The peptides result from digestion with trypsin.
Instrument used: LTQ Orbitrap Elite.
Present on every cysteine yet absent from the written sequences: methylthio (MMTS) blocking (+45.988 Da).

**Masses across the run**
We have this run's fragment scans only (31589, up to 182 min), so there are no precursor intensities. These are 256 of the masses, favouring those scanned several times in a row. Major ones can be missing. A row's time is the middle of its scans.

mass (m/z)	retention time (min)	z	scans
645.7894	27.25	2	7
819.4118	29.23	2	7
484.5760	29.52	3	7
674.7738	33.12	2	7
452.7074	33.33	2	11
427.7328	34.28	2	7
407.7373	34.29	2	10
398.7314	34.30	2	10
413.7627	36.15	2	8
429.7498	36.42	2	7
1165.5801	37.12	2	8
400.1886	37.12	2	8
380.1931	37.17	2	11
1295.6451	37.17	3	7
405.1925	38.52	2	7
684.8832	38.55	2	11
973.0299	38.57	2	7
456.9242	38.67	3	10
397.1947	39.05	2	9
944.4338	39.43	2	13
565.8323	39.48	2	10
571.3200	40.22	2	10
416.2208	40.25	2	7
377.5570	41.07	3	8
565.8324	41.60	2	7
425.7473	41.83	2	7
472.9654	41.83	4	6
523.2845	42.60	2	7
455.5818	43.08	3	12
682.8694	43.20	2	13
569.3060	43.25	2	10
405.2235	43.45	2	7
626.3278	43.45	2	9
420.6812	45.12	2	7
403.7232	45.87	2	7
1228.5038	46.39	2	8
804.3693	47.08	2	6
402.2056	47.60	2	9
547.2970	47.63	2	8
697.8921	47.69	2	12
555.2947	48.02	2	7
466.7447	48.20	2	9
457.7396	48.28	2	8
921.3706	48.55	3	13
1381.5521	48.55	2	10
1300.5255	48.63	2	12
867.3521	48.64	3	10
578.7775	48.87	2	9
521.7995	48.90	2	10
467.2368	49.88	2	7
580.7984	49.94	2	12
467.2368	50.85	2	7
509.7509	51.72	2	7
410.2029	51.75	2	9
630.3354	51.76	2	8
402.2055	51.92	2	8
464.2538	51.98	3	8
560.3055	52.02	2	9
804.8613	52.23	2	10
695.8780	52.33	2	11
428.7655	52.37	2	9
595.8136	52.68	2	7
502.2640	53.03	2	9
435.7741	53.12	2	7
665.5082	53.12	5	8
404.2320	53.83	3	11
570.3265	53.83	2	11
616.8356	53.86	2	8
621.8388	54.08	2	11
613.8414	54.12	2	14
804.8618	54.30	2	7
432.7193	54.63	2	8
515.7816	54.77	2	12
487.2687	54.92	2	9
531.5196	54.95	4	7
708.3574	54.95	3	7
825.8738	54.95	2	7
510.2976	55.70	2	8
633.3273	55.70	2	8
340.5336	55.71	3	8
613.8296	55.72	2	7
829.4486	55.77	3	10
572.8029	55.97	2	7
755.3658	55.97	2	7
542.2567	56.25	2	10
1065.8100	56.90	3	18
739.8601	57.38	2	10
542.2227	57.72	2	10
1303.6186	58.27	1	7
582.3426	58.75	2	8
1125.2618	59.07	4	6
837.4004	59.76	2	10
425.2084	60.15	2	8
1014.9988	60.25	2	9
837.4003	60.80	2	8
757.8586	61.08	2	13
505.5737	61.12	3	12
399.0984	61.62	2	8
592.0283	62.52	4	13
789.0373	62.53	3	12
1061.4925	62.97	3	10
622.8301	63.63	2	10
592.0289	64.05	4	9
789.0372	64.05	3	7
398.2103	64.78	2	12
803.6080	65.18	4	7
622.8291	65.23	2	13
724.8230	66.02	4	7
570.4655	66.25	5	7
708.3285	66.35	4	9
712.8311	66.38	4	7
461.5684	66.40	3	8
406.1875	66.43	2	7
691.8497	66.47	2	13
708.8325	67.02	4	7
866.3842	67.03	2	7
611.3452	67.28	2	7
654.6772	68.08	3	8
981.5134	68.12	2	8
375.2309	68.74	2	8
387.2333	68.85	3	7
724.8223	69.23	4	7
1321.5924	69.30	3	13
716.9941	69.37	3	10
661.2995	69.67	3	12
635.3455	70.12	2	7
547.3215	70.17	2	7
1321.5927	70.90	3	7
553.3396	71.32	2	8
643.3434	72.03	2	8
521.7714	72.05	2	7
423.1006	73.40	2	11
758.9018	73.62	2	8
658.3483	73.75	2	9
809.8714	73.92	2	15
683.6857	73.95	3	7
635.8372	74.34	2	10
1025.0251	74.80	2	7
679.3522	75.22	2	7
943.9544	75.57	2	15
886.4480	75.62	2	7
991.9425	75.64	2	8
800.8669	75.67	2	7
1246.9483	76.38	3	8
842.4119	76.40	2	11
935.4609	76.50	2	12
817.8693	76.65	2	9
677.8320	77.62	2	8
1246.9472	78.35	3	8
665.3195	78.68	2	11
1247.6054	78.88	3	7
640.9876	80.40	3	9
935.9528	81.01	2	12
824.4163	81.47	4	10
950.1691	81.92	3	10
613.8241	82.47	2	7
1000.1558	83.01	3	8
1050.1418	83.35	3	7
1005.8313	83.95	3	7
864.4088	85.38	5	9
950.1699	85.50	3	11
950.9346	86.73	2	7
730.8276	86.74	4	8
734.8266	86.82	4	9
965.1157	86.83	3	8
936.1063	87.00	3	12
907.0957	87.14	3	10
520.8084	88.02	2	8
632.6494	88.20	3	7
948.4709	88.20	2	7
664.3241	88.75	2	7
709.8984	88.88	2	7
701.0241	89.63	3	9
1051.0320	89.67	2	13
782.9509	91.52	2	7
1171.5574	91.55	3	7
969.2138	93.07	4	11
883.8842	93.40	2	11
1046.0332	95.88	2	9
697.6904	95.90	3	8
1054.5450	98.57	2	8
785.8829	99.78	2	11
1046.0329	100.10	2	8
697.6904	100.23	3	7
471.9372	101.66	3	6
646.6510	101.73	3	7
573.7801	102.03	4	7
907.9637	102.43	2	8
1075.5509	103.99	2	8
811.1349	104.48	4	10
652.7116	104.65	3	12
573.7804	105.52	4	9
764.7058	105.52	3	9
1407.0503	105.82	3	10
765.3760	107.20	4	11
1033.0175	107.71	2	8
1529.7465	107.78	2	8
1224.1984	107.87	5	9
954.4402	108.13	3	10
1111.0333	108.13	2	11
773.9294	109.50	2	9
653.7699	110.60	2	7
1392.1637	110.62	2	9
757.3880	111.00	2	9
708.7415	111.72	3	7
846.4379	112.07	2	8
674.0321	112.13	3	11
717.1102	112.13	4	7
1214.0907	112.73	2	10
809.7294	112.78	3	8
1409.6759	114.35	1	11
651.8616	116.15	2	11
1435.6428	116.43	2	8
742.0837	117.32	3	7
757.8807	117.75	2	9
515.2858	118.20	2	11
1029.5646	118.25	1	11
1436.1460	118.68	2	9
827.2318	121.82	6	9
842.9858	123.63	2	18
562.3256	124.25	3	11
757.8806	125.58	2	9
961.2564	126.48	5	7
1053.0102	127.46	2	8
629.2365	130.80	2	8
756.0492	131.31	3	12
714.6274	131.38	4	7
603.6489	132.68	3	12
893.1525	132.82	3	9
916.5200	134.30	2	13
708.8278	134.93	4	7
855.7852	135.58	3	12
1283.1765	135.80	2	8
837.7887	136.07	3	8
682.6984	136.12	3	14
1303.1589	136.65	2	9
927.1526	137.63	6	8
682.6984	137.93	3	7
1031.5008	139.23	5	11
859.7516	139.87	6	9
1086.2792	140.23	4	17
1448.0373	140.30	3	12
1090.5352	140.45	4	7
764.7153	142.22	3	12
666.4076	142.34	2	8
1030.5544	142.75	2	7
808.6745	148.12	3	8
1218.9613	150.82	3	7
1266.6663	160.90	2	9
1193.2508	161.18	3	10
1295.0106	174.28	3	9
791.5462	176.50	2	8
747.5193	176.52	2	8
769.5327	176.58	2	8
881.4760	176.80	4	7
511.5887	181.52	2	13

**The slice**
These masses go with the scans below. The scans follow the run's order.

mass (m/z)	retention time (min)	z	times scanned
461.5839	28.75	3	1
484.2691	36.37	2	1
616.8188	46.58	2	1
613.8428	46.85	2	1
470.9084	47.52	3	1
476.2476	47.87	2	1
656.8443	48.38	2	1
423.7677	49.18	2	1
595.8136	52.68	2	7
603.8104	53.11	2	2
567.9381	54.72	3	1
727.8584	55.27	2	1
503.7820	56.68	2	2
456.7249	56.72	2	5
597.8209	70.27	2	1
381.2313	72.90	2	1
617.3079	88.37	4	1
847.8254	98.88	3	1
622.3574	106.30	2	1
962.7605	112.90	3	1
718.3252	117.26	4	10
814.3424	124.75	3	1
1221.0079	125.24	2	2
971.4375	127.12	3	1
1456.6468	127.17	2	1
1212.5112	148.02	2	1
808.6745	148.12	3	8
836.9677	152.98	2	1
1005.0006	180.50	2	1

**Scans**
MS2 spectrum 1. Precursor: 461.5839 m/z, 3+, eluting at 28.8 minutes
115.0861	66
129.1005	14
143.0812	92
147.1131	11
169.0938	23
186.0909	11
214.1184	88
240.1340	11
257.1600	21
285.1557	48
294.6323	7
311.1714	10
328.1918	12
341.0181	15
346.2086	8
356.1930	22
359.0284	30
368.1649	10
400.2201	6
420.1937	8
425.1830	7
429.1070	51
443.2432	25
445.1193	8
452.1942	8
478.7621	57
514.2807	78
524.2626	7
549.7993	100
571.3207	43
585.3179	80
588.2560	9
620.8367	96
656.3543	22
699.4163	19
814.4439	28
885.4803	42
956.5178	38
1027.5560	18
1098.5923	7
Interpreted peaks: 147.1131 = y1, 346.2086 = y3, 571.3207 = y5, 699.4163 = y6, 814.4439 = y7, 885.4803 = y8, 443.2432 = y8(2+), 956.5178 = y9, 478.7621 = y9(2+), 1027.5560 = y10, 514.2807 = y10(2+), 1098.5923 = y11, 549.7993 = y11(2+), 585.3179 = y12(2+), 620.8367 = y13(2+), 656.3543 = y14(2+), 143.0812 = b2, 214.1184 = b3, 285.1557 = b4, 356.1930 = b5, 257.1600 = y2-18, 115.0861 = a2
Suggested sequence: AAAAAAAADKPQAQK (0.99)

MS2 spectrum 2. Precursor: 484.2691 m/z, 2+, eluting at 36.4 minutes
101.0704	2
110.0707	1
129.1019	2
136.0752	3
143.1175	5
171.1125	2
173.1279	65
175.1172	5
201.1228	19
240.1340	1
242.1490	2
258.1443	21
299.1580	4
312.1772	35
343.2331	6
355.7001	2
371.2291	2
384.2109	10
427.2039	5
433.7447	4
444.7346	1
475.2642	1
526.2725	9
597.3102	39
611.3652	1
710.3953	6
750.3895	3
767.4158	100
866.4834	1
Interpreted peaks: 175.1172 = y1, 312.1772 = y2, 427.2039 = y3, 526.2725 = y4, 597.3102 = y5, 299.1580 = y5(2+), 710.3953 = y6, 355.7001 = y6(2+), 767.4158 = y7, 384.2109 = y7(2+), 866.4834 = y8, 433.7447 = y8(2+), 201.1228 = b2, 258.1443 = b3, 371.2291 = b4, 750.3895 = y7-17, 240.1340 = b3-18, 173.1279 = a2, 343.2331 = a4, 475.2642 = precursor-18(2+), 143.1175 = internal GI-28, 171.1125 = internal GI, 242.1490 = internal GIA, 110.0707 = H immonium
Suggested sequence: TVGIAVDHR (0.99)

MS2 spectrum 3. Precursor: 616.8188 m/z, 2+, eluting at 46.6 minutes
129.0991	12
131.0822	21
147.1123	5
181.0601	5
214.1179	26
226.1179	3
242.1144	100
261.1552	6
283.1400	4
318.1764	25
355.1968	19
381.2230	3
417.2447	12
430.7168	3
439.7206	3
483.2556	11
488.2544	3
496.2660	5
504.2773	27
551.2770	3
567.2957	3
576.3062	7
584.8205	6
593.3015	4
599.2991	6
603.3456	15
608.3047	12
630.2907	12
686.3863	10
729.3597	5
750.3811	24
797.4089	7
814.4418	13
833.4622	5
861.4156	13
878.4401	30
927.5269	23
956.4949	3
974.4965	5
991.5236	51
Interpreted peaks: 147.1123 = y1, 261.1552 = y2, 318.1764 = y3, 417.2447 = y4, 504.2773 = y5, 603.3456 = y6, 750.3811 = y7, 878.4401 = y8, 439.7206 = y8(2+), 991.5236 = y9, 496.2660 = y9(2+), 242.1144 = b2, 355.1968 = b3, 483.2556 = b4, 630.2907 = b5, 729.3597 = b6, 686.3863 = y7-64, 814.4418 = y8-64, 861.4156 = y8-17, 430.7168 = y8-18(2+), 927.5269 = y9-64, 974.4965 = y9-17, 214.1179 = a2, 584.8205 = precursor-64(2+), 608.3047 = precursor-17(2+), 488.2544 = internal LQM(+15.99)V
Suggested sequence: (+26.02)-SQLQM(+15.99)VSVGNK (0.75)

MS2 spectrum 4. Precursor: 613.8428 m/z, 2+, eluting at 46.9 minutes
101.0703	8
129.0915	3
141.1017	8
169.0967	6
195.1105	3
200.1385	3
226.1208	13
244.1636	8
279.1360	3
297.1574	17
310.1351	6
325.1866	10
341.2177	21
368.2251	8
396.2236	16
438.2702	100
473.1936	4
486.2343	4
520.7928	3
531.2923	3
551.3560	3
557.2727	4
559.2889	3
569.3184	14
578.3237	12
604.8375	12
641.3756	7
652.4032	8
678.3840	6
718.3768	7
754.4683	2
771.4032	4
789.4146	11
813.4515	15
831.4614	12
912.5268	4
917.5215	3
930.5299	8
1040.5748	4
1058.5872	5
Interpreted peaks: no assignments
Suggested sequence: no reliable match

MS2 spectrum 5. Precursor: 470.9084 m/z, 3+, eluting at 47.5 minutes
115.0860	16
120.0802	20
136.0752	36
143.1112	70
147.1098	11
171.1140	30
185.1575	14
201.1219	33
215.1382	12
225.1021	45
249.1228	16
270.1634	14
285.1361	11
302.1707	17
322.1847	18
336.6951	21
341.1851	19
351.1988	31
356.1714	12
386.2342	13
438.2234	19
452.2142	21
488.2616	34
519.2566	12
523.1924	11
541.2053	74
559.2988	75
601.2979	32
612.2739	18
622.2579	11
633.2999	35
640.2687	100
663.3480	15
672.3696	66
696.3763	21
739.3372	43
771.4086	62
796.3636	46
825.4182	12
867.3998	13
Interpreted peaks: 351.1988 = y3, 488.2616 = y4, 559.2988 = y5, 672.3696 = y6, 336.6951 = y6(2+), 386.2342 = y7(2+), 225.1021 = b2, 541.2053 = b6, 640.2687 = b7, 739.3372 = b8, 523.1924 = b6-18, 622.2579 = b7-18, 612.2739 = a7, 285.1361 = internal HF, 322.1847 = internal IAH, 356.1714 = internal AHF, 120.0802 = F immonium
Suggested sequence: SHGSN(+0.98)GVVIAHFGK (0.90)

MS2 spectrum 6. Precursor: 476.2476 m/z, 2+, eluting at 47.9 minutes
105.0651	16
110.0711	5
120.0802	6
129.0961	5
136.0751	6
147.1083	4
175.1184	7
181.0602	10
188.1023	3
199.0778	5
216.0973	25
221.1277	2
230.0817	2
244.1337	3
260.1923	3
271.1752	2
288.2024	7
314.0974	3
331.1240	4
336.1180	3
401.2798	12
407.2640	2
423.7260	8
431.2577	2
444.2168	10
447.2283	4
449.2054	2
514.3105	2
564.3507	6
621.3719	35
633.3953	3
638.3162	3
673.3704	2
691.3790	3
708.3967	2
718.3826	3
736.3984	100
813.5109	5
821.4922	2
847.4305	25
Interpreted peaks: 175.1184 = y1, 288.2024 = y2, 564.3507 = y4, 621.3719 = y5, 736.3984 = y6, 216.0973 = b2, 331.1240 = b3, 271.1752 = y2-17, 718.3826 = y6-18, 847.4305 = y7-17, 423.7260 = y7-18(2+), 314.0974 = b3-17, 188.1023 = a2, 336.1180 = internal DGY, 449.2054 = internal DGYI, 136.0751 = Y immonium
Suggested sequence: SQDGYILR (0.99)

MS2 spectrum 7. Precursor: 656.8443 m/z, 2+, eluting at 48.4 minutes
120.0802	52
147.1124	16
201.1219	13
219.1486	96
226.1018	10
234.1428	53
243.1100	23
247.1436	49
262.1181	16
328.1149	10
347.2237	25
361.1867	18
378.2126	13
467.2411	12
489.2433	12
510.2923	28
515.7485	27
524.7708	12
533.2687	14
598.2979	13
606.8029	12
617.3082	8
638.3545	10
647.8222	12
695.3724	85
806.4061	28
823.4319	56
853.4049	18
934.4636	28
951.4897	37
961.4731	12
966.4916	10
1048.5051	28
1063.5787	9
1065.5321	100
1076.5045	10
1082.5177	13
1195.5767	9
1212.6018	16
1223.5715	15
Interpreted peaks: 147.1124 = y1, 234.1428 = y2, 510.2923 = y4, 638.3545 = y5, 695.3724 = y6, 823.4319 = y7, 951.4897 = y8, 1065.5321 = y9, 533.2687 = y9(2+), 1212.6018 = y10, 606.8029 = y10(2+), 247.1436 = b2, 361.1867 = b3, 489.2433 = b4, 617.3082 = b5, 806.4061 = y7-17, 934.4636 = y8-17, 467.2411 = y8-18(2+), 1048.5051 = y9-17, 1195.5767 = y10-17, 219.1486 = a2, 647.8222 = precursor-17(2+), 201.1219 = internal LS, 243.1100 = internal NQ, 262.1181 = internal FN, 120.0802 = F immonium
Suggested sequence: VFNQQGQYLSK via the M+1 peak (0.90)

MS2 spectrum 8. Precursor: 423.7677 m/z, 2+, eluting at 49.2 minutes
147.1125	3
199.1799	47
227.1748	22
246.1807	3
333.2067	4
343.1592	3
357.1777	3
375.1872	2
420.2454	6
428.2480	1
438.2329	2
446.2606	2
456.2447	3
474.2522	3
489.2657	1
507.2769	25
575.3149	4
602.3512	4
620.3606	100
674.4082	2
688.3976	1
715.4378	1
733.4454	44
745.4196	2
Interpreted peaks: 147.1125 = y1, 246.1807 = y2, 420.2454 = y4, 507.2769 = y5, 620.3606 = y6, 733.4454 = y7, 227.1748 = b2, 489.2657 = y5-18, 602.3512 = y6-18, 715.4378 = y7-18, 199.1799 = a2, 375.1872 = internal LSSS
Suggested sequence: ILLSSSVK (0.99)

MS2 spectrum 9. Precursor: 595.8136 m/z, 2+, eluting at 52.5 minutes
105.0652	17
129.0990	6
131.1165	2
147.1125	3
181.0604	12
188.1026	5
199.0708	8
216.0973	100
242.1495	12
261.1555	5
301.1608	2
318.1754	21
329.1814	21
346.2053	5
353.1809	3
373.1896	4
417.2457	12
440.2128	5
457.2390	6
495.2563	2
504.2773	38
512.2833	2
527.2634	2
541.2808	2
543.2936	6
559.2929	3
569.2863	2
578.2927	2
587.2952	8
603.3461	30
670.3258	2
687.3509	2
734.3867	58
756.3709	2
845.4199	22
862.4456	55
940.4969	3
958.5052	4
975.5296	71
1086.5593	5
Interpreted peaks: 147.1125 = y1, 261.1555 = y2, 318.1754 = y3, 417.2457 = y4, 504.2773 = y5, 603.3461 = y6, 734.3867 = y7, 862.4456 = y8, 975.5296 = y9, 216.0973 = b2, 329.1814 = b3, 457.2390 = b4, 687.3509 = b6, 845.4199 = y8-17, 958.5052 = y9-17, 1086.5593 = y10-17, 543.2936 = y10-18(2+), 199.0708 = b2-17, 440.2128 = b4-17, 670.3258 = b6-17, 756.3709 = b7-18, 188.1026 = a2, 587.2952 = precursor-17(2+), 242.1495 = internal QL, 373.1896 = internal LQM
Suggested sequence: SQLQMVSVGNK (0.99)

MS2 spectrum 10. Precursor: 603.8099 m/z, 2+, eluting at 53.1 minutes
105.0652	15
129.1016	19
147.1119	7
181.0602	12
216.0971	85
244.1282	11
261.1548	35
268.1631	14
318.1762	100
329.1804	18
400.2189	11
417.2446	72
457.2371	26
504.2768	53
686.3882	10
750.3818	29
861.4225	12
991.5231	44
Compared with scan 9, this peptide measures about 15.99 Da heavier. Recurring here: scan 9's b2, b3, b4, y1, y2, y3, y4 and y5. Shifted by that mass: that scan's y7 to 750.3818, y9 to 991.5231.
Interpreted peaks: 147.1119 = y1, 261.1548 = y2, 318.1762 = y3, 417.2446 = y4, 504.2768 = y5, 750.3818 = y7, 991.5231 = y9, 216.0971 = b2, 329.1804 = b3, 457.2371 = b4, 129.1016 = y1-18, 244.1282 = y2-17, 400.2189 = y4-17
Suggested sequence: SQLQM(+15.99)VSVGNK (0.99)

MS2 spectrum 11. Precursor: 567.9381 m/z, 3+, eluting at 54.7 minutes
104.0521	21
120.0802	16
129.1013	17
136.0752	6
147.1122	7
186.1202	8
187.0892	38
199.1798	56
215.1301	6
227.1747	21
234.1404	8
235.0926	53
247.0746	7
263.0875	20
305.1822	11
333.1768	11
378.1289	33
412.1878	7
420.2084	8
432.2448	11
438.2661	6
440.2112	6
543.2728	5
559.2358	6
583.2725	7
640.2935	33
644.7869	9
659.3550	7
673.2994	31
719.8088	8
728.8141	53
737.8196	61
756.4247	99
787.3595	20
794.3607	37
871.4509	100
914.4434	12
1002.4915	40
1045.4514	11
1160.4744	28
Interpreted peaks: 147.1122 = y1, 305.1822 = y3, 420.2084 = y4, 583.2725 = y5, 640.2935 = y6, 787.3595 = y7, 1045.4514 = y9, 1160.4744 = y10, 644.7869 = y11(2+), 673.2994 = y12(2+), 737.8196 = y13(2+), 794.3607 = y14(2+), 227.1747 = b2, 914.4434 = b8, 129.1013 = y1-18, 728.8141 = y13-18(2+), 199.1798 = a2, 120.0802 = F immonium, 136.0752 = Y immonium
Suggested sequence: LLEGKDEEFGYDASK via the M+1 peak (0.99)

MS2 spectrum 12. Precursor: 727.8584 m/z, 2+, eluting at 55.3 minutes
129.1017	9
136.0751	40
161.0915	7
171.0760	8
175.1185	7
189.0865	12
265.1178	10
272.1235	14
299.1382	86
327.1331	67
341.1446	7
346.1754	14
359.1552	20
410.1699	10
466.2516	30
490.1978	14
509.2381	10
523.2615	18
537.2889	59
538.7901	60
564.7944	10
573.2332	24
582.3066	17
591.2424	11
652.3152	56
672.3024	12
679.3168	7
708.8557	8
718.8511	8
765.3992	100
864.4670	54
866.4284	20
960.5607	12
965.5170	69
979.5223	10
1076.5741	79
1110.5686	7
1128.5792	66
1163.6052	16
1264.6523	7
Interpreted peaks: 175.1185 = y1, 466.2516 = y4, 537.2889 = y5, 652.3152 = y6, 765.3992 = y7, 864.4670 = y8, 965.5170 = y9, 1128.5792 = y10, 564.7944 = y10(2+), 327.1331 = b2, 490.1978 = b3, 591.2424 = b4, 1110.5686 = y10-18, 573.2332 = b4-18, 672.3024 = b5-18, 299.1382 = a2, 718.8511 = precursor-18(2+), 265.1178 = internal YT, 341.1446 = internal DAPG, 136.0751 = Y immonium
Suggested sequence: YYYTVIDAPGHR (0.99)

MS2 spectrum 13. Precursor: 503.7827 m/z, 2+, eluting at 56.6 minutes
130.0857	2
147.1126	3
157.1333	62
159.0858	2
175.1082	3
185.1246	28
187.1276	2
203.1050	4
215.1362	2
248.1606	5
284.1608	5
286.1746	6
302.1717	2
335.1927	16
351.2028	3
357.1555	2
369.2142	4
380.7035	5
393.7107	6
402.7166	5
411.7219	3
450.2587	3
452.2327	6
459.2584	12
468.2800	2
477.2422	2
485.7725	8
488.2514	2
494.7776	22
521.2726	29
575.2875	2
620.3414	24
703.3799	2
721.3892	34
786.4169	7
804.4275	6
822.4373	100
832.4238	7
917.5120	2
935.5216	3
Interpreted peaks: 147.1126 = y1, 248.1606 = y2, 335.1927 = y3, 521.2726 = y4, 620.3414 = y5, 721.3892 = y6, 822.4373 = y7, 411.7219 = y7(2+), 935.5216 = y8, 286.1746 = b3, 130.0857 = y1-17, 703.3799 = y6-18, 804.4275 = y7-18, 402.7166 = y7-18(2+), 917.5120 = y8-18, 459.2584 = y8-18(2+), 369.2142 = b4-18, 468.2800 = b5-18, 157.1333 = a2, 494.7776 = precursor-18(2+), 175.1082 = internal TT-28, 203.1050 = internal TT, 284.1608 = internal TTV-18, 302.1717 = internal TTV, 488.2514 = internal TTVW
Suggested sequence: ALTTVWSTK (0.99)

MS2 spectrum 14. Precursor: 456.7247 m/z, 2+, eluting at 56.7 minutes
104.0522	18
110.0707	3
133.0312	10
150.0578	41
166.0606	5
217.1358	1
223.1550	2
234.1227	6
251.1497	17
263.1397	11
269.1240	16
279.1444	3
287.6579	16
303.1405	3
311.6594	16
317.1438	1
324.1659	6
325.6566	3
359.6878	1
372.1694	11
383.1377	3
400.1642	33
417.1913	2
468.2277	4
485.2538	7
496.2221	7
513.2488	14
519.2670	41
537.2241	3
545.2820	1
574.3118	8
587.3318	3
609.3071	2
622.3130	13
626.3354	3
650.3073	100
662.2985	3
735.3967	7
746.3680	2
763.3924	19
Interpreted peaks: 150.0578 = y1, 263.1397 = y2, 662.2985 = y6, 251.1497 = b2, 519.2670 = b5, 650.3073 = b6, 325.6566 = b6(2+), 763.3924 = b7, 317.1438 = b6-17(2+), 746.3680 = b7-17, 223.1550 = a2, 622.3130 = a6, 735.3967 = a7, 269.1240 = internal PGN, 400.1642 = internal PGNM, 513.2488 = internal PGNML, 104.0522 = M immonium, 110.0707 = H immonium
Suggested sequence: IHPGNMLM (0.95)

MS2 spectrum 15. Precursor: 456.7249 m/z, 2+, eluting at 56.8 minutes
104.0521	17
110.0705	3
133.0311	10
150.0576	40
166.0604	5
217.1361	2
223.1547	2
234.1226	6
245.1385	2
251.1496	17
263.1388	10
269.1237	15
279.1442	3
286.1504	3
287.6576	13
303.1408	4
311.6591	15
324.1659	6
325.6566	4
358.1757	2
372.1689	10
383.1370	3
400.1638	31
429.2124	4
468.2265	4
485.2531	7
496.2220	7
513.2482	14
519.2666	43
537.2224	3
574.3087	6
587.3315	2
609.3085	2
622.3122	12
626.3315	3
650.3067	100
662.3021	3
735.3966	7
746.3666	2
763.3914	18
Same precursor as scan 14 and at about the same time. Recurring here: that scan's b2, b5, b6, b6(2+), b7, y1, y2 and y6.
Interpreted peaks: 150.0576 = y1, 263.1388 = y2, 662.3021 = y6, 251.1496 = b2, 519.2666 = b5, 650.3067 = b6, 325.6566 = b6(2+), 763.3914 = b7, 746.3666 = b7-17, 223.1547 = a2, 622.3122 = a6, 735.3966 = a7, 269.1237 = internal PGN, 400.1638 = internal PGNM, 513.2482 = internal PGNML, 104.0521 = M immonium, 110.0705 = H immonium
Suggested sequence: IHPGNMLM (0.90)

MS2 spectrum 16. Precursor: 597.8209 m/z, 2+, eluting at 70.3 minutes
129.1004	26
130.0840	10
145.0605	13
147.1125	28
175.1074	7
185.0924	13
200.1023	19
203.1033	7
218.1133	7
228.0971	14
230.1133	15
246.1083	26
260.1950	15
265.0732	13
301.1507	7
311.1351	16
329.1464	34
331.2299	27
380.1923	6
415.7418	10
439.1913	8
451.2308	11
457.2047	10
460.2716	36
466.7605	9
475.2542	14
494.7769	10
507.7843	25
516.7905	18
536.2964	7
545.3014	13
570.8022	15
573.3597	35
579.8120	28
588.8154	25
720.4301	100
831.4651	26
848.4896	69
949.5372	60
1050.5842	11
Interpreted peaks: 147.1125 = y1, 260.1950 = y2, 331.2299 = y3, 460.2716 = y4, 573.3597 = y5, 720.4301 = y6, 848.4896 = y7, 949.5372 = y8, 1050.5842 = y9, 145.0605 = b2, 246.1083 = b3, 129.1004 = y1-18, 130.0840 = y1-17, 831.4651 = y7-17, 415.7418 = y7-18(2+), 466.7605 = y8-17(2+), 516.7905 = y9-18(2+), 545.3014 = y10-18(2+), 228.0971 = b3-18, 329.1464 = b4-18, 457.2047 = b5-18, 218.1133 = a3, 588.8154 = precursor-18(2+), 175.1074 = internal TT-28, 185.0924 = internal TT-18, 203.1033 = internal TT, 230.1133 = internal TQ
Suggested sequence: SGTTQFIEAIK (0.99)

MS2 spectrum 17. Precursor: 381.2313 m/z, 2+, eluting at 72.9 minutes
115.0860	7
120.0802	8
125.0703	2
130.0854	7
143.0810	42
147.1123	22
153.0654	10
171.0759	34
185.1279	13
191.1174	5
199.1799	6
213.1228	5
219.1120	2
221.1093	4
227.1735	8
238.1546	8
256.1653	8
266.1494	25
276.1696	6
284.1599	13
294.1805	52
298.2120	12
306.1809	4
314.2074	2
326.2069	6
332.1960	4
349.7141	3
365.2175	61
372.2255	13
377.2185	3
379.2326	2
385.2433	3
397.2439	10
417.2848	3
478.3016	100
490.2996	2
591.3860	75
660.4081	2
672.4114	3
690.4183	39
Interpreted peaks: no assignments
Suggested sequence: none found

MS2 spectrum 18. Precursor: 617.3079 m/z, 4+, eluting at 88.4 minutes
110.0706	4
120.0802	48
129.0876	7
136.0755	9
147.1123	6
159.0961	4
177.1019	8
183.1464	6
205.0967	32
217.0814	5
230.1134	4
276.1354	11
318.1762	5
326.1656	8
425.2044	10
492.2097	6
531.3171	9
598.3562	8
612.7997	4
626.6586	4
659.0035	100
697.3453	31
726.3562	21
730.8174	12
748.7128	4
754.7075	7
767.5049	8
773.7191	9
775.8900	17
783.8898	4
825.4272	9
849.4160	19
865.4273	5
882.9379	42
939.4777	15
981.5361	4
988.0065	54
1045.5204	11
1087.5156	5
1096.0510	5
Interpreted peaks: 147.1123 = y1, 849.4160 = y7, 425.2044 = y7(2+), 1087.5156 = y9, 726.3562 = y12(2+), 775.8900 = y13(2+), 825.4272 = y14(2+), 882.9379 = y15(2+), 939.4777 = y16(2+), 626.6586 = y16(3+), 988.0065 = y17(2+), 659.0035 = y17(3+), 1045.5204 = y18(2+), 697.3453 = y18(3+), 1096.0510 = y19(2+), 754.7075 = y20(3+), 773.7191 = y21(3+), 205.0967 = b2, 276.1354 = b3, 492.2097 = b5, 177.1019 = a2, 612.7997 = precursor-18(4+), 217.0814 = internal TD, 230.1134 = internal GAT, 110.0706 = H immonium, 120.0802 = F immonium, 136.0755 = Y immonium
Suggested sequence: FGATDPIDVVHQVTHPDNNYVK (0.99)

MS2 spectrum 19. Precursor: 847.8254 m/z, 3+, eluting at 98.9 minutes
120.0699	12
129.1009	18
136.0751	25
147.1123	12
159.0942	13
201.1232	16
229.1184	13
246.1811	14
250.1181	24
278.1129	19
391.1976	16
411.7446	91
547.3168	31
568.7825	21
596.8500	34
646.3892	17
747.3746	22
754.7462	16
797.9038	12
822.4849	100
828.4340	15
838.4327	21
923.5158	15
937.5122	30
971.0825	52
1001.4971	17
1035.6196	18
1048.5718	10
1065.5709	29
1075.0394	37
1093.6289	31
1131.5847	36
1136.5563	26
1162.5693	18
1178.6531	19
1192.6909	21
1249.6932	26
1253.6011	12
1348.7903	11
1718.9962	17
Interpreted peaks: 147.1123 = y1, 246.1811 = y2, 822.4849 = y7, 411.7446 = y7(2+), 937.5122 = y8, 1065.5709 = y9, 1178.6531 = y10, 1249.6932 = y11, 971.0825 = y18(2+), 229.1184 = b2, 923.5158 = b8, 1093.6289 = b10, 547.3168 = b10(2+), 1192.6909 = b11, 596.8500 = b11(2+), 646.3892 = b12(2+), 129.1009 = y1-18, 201.1232 = a2
Suggested sequence: DIENKPIIIGVVALQDPPRPEVK via the M+1 peak (0.65) or DLENKPIIIGVVALQDPPRPEVK via the M+1 peak (0.25)

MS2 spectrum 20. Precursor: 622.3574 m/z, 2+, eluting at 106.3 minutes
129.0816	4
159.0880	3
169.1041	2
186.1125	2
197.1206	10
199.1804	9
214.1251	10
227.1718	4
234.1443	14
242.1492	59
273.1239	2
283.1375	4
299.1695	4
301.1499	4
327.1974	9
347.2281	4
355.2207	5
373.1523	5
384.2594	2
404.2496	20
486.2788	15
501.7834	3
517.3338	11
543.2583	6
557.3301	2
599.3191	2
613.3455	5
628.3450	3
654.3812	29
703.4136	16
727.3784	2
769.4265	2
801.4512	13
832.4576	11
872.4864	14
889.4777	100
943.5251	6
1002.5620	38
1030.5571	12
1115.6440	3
Interpreted peaks: 234.1443 = y2, 347.2281 = y3, 404.2496 = y4, 517.3338 = y5, 703.4136 = y6, 832.4576 = y7, 889.4777 = y8, 1002.5620 = y9, 501.7834 = y9(2+), 1115.6440 = y10, 242.1492 = b3, 727.3784 = b7, 613.3455 = precursor-18(2+), 373.1523 = internal GEW
Suggested sequence: GALLGEWIGISK (0.99)

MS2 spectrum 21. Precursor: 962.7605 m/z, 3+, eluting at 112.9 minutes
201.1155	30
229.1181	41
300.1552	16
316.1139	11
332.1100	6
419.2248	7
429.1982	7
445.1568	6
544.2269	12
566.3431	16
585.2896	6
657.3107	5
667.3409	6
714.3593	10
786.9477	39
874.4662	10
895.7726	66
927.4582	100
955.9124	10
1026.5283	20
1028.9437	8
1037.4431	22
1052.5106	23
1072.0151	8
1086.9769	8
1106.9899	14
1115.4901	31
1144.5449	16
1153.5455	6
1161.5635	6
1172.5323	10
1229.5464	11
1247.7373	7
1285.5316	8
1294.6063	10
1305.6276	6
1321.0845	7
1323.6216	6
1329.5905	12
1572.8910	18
Interpreted peaks: 419.2248 = y5, 667.3409 = y7, 927.4582 = y9, 1026.5283 = y10, 1323.6216 = y13, 955.9124 = y17(2+), 1037.4431 = y18(2+), 1086.9769 = y19(2+), 1115.4901 = y20(2+), 1229.5464 = y22(2+), 1329.5905 = y24(2+), 229.1181 = b2, 300.1552 = b3, 429.1982 = b4, 544.2269 = b5, 657.3107 = b6, 1028.9437 = b18(2+), 1161.5635 = y11-18, 1305.6276 = y13-18, 316.1139 = internal AED, 445.1568 = internal EAED
Suggested sequence: VEAEDLGVYYCFQGSH(+15.99)VPYTFGGGTK (0.70)

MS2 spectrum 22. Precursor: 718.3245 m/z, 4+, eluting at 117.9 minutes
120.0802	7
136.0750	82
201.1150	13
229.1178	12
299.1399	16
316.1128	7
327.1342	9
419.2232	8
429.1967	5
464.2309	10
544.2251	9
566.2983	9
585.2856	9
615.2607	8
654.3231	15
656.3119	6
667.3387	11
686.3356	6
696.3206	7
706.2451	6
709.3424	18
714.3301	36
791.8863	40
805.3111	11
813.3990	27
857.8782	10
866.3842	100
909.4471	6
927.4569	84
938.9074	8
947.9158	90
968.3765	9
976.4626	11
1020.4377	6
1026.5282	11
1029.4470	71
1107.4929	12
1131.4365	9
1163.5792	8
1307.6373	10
Interpreted peaks: 419.2232 = y5, 566.2983 = y6, 667.3387 = y7, 927.4569 = y9, 464.2309 = y9(2+), 1026.5282 = y10, 1163.5792 = y11, 1307.6373 = y13, 654.3231 = y13(2+), 791.8863 = y15(2+), 866.3842 = y16(2+), 947.9158 = y17(2+), 1029.4470 = y18(2+), 1107.4929 = y20(2+), 229.1178 = b2, 429.1967 = b4, 544.2251 = b5, 714.3301 = b7, 813.3990 = b8, 976.4626 = b9, 909.4471 = y9-18, 709.3424 = y14-18(2+), 857.8782 = y16-17(2+), 938.9074 = y17-18(2+), 1020.4377 = y18-18(2+), 696.3206 = b7-18, 686.3356 = a7, 299.1399 = internal YY-28, 316.1128 = internal AED, 327.1342 = internal YY, 120.0802 = F immonium, 136.0750 = Y immonium
Suggested sequence: VEAEDLGVYYCFQGSHVPYTFGGGTK (0.99)

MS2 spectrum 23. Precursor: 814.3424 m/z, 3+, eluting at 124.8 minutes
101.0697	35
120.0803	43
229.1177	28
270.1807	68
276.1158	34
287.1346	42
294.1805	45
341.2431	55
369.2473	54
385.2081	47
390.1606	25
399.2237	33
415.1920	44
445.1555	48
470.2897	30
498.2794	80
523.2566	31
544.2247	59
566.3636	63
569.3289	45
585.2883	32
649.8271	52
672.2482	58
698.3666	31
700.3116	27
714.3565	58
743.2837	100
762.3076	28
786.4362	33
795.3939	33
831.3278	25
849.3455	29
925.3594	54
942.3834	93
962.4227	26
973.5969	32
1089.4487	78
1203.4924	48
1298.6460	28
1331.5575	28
Interpreted peaks: 294.1805 = y2, 523.2566 = y4, 672.2482 = y5, 743.2837 = y6, 942.3834 = y8, 1089.4487 = y9, 1203.4924 = y10, 1331.5575 = y11, 287.1346 = b3, 415.1920 = b4, 762.3076 = b7, 849.3455 = b8, 962.4227 = b9, 925.3594 = y8-17, 831.3278 = b8-18, 101.0697 = Q immonium, 120.0803 = F immonium
Suggested sequence: TGQQTMDSLM(+15.99)QNFQAACNDFK via the M+1 peak (0.99)

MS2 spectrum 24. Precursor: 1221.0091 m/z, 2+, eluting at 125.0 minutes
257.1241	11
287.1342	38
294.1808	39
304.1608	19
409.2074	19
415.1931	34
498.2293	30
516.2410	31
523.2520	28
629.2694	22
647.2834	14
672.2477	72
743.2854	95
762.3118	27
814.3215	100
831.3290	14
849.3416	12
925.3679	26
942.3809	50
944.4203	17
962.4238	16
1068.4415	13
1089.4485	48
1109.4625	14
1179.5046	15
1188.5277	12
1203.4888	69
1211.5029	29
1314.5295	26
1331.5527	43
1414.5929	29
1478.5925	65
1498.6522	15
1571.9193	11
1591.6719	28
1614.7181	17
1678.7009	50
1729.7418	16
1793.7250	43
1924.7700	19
Interpreted peaks: 294.1808 = y2, 409.2074 = y3, 523.2520 = y4, 672.2477 = y5, 743.2854 = y6, 814.3215 = y7, 942.3809 = y8, 1089.4485 = y9, 1203.4888 = y10, 1331.5527 = y11, 1478.5925 = y12, 1591.6719 = y13, 1678.7009 = y14, 1793.7250 = y15, 1924.7700 = y16, 287.1342 = b3, 415.1931 = b4, 516.2410 = b5, 647.2834 = b6, 762.3118 = b7, 849.3416 = b8, 962.4238 = b9, 1109.4625 = b10, 1314.5295 = y11-17, 1414.5929 = y12-64, 1729.7418 = y15-64, 1068.4415 = y18-18(2+), 498.2293 = b5-18, 629.2694 = b6-18, 831.3290 = b8-18, 944.4203 = b9-18, 1211.5029 = precursor-18(2+), 257.1241 = internal QQ
Suggested sequence: TGQQTMDSLM(+15.99)QNFQAACNDFK via the M+1 peak (0.99)

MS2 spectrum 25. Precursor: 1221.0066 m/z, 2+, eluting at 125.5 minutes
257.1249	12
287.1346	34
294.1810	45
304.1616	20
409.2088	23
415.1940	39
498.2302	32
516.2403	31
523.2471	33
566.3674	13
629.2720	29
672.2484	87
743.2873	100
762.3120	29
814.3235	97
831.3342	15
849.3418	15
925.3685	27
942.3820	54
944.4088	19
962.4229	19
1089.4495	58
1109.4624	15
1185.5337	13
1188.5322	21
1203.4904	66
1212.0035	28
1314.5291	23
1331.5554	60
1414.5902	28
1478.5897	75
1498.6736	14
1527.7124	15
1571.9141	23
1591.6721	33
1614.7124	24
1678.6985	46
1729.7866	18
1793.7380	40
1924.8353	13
Interpreted peaks: 294.1810 = y2, 409.2088 = y3, 523.2471 = y4, 672.2484 = y5, 743.2873 = y6, 814.3235 = y7, 942.3820 = y8, 1089.4495 = y9, 1203.4904 = y10, 1331.5554 = y11, 1478.5897 = y12, 1591.6721 = y13, 1678.6985 = y14, 1793.7380 = y15, 287.1346 = b3, 415.1940 = b4, 516.2403 = b5, 762.3120 = b7, 849.3418 = b8, 962.4229 = b9, 1109.4624 = b10, 1314.5291 = y11-17, 1414.5902 = y12-64, 1614.7124 = y14-64, 498.2302 = b5-18, 629.2720 = b6-18, 831.3342 = b8-18, 944.4088 = b9-18, 1212.0035 = precursor-17(2+), 257.1249 = internal QQ
Suggested sequence: TGQQTMDSLM(+15.99)QNFQAACNDFK via the M+1 peak (0.99)

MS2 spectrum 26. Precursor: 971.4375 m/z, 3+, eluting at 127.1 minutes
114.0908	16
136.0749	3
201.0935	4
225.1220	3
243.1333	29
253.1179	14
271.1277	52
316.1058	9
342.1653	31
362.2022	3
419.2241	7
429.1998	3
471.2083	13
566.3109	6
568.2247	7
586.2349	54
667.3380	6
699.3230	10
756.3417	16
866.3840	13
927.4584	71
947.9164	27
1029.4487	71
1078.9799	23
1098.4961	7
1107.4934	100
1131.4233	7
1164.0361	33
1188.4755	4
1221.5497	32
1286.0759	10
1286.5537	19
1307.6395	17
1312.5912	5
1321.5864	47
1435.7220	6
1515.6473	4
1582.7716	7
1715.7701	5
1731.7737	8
Relative to scan 22, the neutral mass is about 42.02 Da heavier. Recurring here: scan 22's y5, y7, y9, y13, y16(2+), y17(2+), y18(2+) and y20(2+). Moved by the same mass: that scan's b4 to 471.2083, b5 to 586.2349, b7 to 756.3417.
Interpreted peaks: 362.2022 = y4, 419.2241 = y5, 667.3380 = y7, 927.4584 = y9, 1307.6395 = y13, 1582.7716 = y15, 1731.7737 = y16, 866.3840 = y16(2+), 947.9164 = y17(2+), 1029.4487 = y18(2+), 1078.9799 = y19(2+), 1107.4934 = y20(2+), 1164.0361 = y21(2+), 1221.5497 = y22(2+), 1286.0759 = y23(2+), 1321.5864 = y24(2+), 271.1277 = b2, 342.1653 = b3, 471.2083 = b4, 586.2349 = b5, 699.3230 = b6, 756.3417 = b7, 1098.4961 = y20-18(2+), 1312.5912 = y24-18(2+), 253.1179 = b2-18, 568.2247 = b5-18, 114.0908 = a1, 243.1333 = a2, 429.1998 = internal AEDL, 136.0749 = Y immonium
Suggested sequence: (+42.01)-VEAEDLGVYYCFQGSHVPYTFGGGTK (0.85)

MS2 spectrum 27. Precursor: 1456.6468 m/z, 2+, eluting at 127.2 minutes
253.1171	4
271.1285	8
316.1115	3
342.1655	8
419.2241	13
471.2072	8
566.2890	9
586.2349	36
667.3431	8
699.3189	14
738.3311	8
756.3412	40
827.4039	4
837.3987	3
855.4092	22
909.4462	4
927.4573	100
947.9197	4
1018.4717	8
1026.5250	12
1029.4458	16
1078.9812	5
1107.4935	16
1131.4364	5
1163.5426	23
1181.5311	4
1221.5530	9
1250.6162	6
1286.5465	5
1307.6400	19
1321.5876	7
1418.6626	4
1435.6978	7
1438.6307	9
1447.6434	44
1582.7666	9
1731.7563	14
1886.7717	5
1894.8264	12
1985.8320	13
Same neutral mass as scan 26, at another charge and at about the same time. Recurring here: that scan's y15, y16, y17(2+), y18(2+), y19(2+), y20(2+), y22(2+) and y24(2+).
Interpreted peaks: 419.2241 = y5, 566.2890 = y6, 667.3431 = y7, 927.4573 = y9, 1026.5250 = y10, 1250.6162 = y12, 1307.6400 = y13, 1435.6978 = y14, 1582.7666 = y15, 1731.7563 = y16, 1894.8264 = y17, 947.9197 = y17(2+), 1029.4458 = y18(2+), 1078.9812 = y19(2+), 1107.4935 = y20(2+), 1221.5530 = y22(2+), 1321.5876 = y24(2+), 271.1285 = b2, 342.1655 = b3, 471.2072 = b4, 586.2349 = b5, 699.3189 = b6, 756.3412 = b7, 855.4092 = b8, 1018.4717 = b9, 1181.5311 = b10, 1886.7717 = b16, 1985.8320 = b17, 909.4462 = y9-18, 1418.6626 = y14-17, 253.1171 = b2-18, 738.3311 = b7-18, 837.3987 = b8-18, 1447.6434 = precursor-18(2+), 316.1115 = internal AED
Suggested sequence: (+42.01)-VEAEDLGVYYCFQGSHVPYTFGGGTK (0.85)

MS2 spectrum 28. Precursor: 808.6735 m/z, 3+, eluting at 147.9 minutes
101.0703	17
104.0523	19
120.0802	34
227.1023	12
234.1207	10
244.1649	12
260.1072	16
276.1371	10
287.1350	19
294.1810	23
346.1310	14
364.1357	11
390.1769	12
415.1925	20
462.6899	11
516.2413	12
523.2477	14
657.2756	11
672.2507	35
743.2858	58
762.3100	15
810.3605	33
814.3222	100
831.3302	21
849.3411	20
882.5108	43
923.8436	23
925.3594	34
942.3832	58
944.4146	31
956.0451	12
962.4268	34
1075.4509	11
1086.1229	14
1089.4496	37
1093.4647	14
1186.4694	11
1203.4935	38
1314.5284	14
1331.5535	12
Interpreted peaks: 294.1810 = y2, 523.2477 = y4, 672.2507 = y5, 743.2858 = y6, 814.3222 = y7, 942.3832 = y8, 1089.4496 = y9, 1203.4935 = y10, 1331.5535 = y11, 287.1350 = b3, 415.1925 = b4, 516.2413 = b5, 762.3100 = b7, 849.3411 = b8, 962.4268 = b9, 1093.4647 = b10, 925.3594 = y8-17, 462.6899 = y8-18(2+), 1186.4694 = y10-17, 1314.5284 = y11-17, 657.2756 = y11-18(2+), 831.3302 = b8-18, 944.4146 = b9-18, 1075.4509 = b10-18, 260.1072 = internal MQ, 390.1769 = internal QNF, 101.0703 = Q immonium, 104.0523 = M immonium, 120.0802 = F immonium
Suggested sequence: TGQQTMDSLMQNFQAACNDFK (0.99)

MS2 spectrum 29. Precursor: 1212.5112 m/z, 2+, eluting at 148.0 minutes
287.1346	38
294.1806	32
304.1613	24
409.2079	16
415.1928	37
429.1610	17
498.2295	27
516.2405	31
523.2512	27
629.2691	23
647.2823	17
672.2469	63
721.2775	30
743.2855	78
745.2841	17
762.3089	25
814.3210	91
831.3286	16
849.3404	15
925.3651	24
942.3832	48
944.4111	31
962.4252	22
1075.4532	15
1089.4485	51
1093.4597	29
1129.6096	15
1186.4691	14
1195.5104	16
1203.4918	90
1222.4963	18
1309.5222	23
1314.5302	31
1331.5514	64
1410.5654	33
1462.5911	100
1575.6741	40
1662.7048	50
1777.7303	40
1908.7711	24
Same neutral mass as scan 28, in a different charge state and at about the same time. Recurring here: scan 28's y4, y5, y6, y7, y8, y9, y10 and y11.
Interpreted peaks: 294.1806 = y2, 409.2079 = y3, 523.2512 = y4, 672.2469 = y5, 743.2855 = y6, 814.3210 = y7, 942.3832 = y8, 1089.4485 = y9, 1203.4918 = y10, 1331.5514 = y11, 1462.5911 = y12, 1575.6741 = y13, 1662.7048 = y14, 1777.7303 = y15, 1908.7711 = y16, 287.1346 = b3, 415.1928 = b4, 516.2405 = b5, 647.2823 = b6, 762.3089 = b7, 849.3404 = b8, 962.4252 = b9, 1093.4597 = b10, 1186.4691 = y10-17, 1314.5302 = y11-17, 498.2295 = b5-18, 629.2691 = b6-18, 745.2841 = b7-17, 831.3286 = b8-18, 944.4111 = b9-18, 1075.4532 = b10-18
Suggested sequence: TGQQTMDSLMQNFQAACNDFK (0.99)

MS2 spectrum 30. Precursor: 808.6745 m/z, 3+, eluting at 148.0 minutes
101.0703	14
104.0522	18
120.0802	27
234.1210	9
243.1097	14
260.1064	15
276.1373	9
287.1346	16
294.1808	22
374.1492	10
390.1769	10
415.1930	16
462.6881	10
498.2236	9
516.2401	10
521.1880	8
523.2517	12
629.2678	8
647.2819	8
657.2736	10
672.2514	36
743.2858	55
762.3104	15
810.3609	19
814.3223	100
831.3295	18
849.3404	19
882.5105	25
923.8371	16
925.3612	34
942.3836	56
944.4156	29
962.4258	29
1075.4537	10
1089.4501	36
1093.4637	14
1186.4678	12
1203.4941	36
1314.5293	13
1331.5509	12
Same precursor as scan 28 and at about the same time. Recurring here: scan 28's y4, y5, y6, y7, y8, y9, y10 and y11.
Interpreted peaks: 294.1808 = y2, 523.2517 = y4, 672.2514 = y5, 743.2858 = y6, 814.3223 = y7, 942.3836 = y8, 1089.4501 = y9, 1203.4941 = y10, 1331.5509 = y11, 287.1346 = b3, 415.1930 = b4, 516.2401 = b5, 647.2819 = b6, 762.3104 = b7, 849.3404 = b8, 962.4258 = b9, 1093.4637 = b10, 925.3612 = y8-17, 462.6881 = y8-18(2+), 1186.4678 = y10-17, 1314.5293 = y11-17, 657.2736 = y11-18(2+), 629.2678 = b6-18, 831.3295 = b8-18, 944.4156 = b9-18, 1075.4537 = b10-18, 243.1097 = internal QN, 260.1064 = internal MQ, 374.1492 = internal MQN, 390.1769 = internal QNF, 101.0703 = Q immonium, 104.0522 = M immonium, 120.0802 = F immonium
Suggested sequence: TGQQTMDSLMQNFQAACNDFK (0.99)

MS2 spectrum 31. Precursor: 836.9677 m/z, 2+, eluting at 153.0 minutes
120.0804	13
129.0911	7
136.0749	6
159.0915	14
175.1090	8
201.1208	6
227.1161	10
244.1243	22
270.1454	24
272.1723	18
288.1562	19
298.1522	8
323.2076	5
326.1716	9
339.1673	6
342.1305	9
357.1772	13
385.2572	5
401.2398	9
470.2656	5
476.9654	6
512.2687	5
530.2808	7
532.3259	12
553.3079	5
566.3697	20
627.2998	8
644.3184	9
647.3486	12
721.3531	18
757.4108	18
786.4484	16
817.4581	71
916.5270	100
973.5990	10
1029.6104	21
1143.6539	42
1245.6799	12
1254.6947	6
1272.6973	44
Interpreted peaks: 272.1723 = y2, 385.2572 = y3, 532.3259 = y4, 647.3486 = y5, 817.4581 = y7, 916.5270 = y8, 1029.6104 = y9, 1143.6539 = y10, 1272.6973 = y11, 288.1562 = b3, 401.2398 = b4, 530.2808 = b5, 757.4108 = b7, 1254.6947 = y11-18, 270.1454 = b3-18, 512.2687 = b5-18, 627.2998 = b6-17, 339.1673 = internal LEN-18, 357.1772 = internal LEN, 470.2656 = internal LLEN, 120.0804 = F immonium
Suggested sequence: SSLLENIVGLDFLPR (0.99)

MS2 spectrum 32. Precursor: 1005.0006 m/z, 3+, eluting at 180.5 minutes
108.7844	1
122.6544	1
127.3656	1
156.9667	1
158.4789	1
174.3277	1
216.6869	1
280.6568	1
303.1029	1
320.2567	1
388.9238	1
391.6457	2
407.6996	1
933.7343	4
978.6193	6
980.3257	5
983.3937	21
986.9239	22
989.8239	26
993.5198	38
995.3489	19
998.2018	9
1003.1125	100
Interpreted peaks: no assignments
Suggested sequence: not identified

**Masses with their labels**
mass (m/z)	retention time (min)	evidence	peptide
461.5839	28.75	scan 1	AAAAAAAADKPQAQK
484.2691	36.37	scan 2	TVGIAVDHR
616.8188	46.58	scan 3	(+26.02)-SQLQM(+15.99)VSVGNK (uncertain)
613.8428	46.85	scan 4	unassigned
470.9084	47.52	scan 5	SHGSN(+0.98)GVVIAHFGK
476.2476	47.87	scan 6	SQDGYILR
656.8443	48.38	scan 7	VFNQQGQYLSK via the M+1 peak
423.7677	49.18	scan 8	ILLSSSVK
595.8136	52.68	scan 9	SQLQMVSVGNK
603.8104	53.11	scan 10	SQLQM(+15.99)VSVGNK
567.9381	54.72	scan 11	LLEGKDEEFGYDASK via the M+1 peak
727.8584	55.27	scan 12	YYYTVIDAPGHR
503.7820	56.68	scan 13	ALTTVWSTK
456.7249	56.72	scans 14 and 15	IHPGNMLM
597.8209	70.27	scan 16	SGTTQFIEAIK
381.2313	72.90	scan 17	unassigned
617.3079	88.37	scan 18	FGATDPIDVVHQVTHPDNNYVK
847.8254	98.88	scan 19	DIENKPIIIGVVALQDPPRPEVK via the M+1 peak (I or L uncertain)
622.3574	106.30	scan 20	GALLGEWIGISK
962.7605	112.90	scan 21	VEAEDLGVYYCFQGSH(+15.99)VPYTFGGGTK (uncertain)
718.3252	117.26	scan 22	VEAEDLGVYYCFQGSHVPYTFGGGTK
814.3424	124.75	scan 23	TGQQTMDSLM(+15.99)QNFQAACNDFK via the M+1 peak
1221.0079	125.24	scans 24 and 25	TGQQTMDSLM(+15.99)QNFQAACNDFK via the M+1 peak
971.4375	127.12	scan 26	(+42.01)-VEAEDLGVYYCFQGSHVPYTFGGGTK
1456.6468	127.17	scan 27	(+42.01)-VEAEDLGVYYCFQGSHVPYTFGGGTK
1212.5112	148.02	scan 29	TGQQTMDSLMQNFQAACNDFK
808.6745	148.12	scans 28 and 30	TGQQTMDSLMQNFQAACNDFK
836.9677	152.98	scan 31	SSLLENIVGLDFLPR
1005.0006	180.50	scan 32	unassigned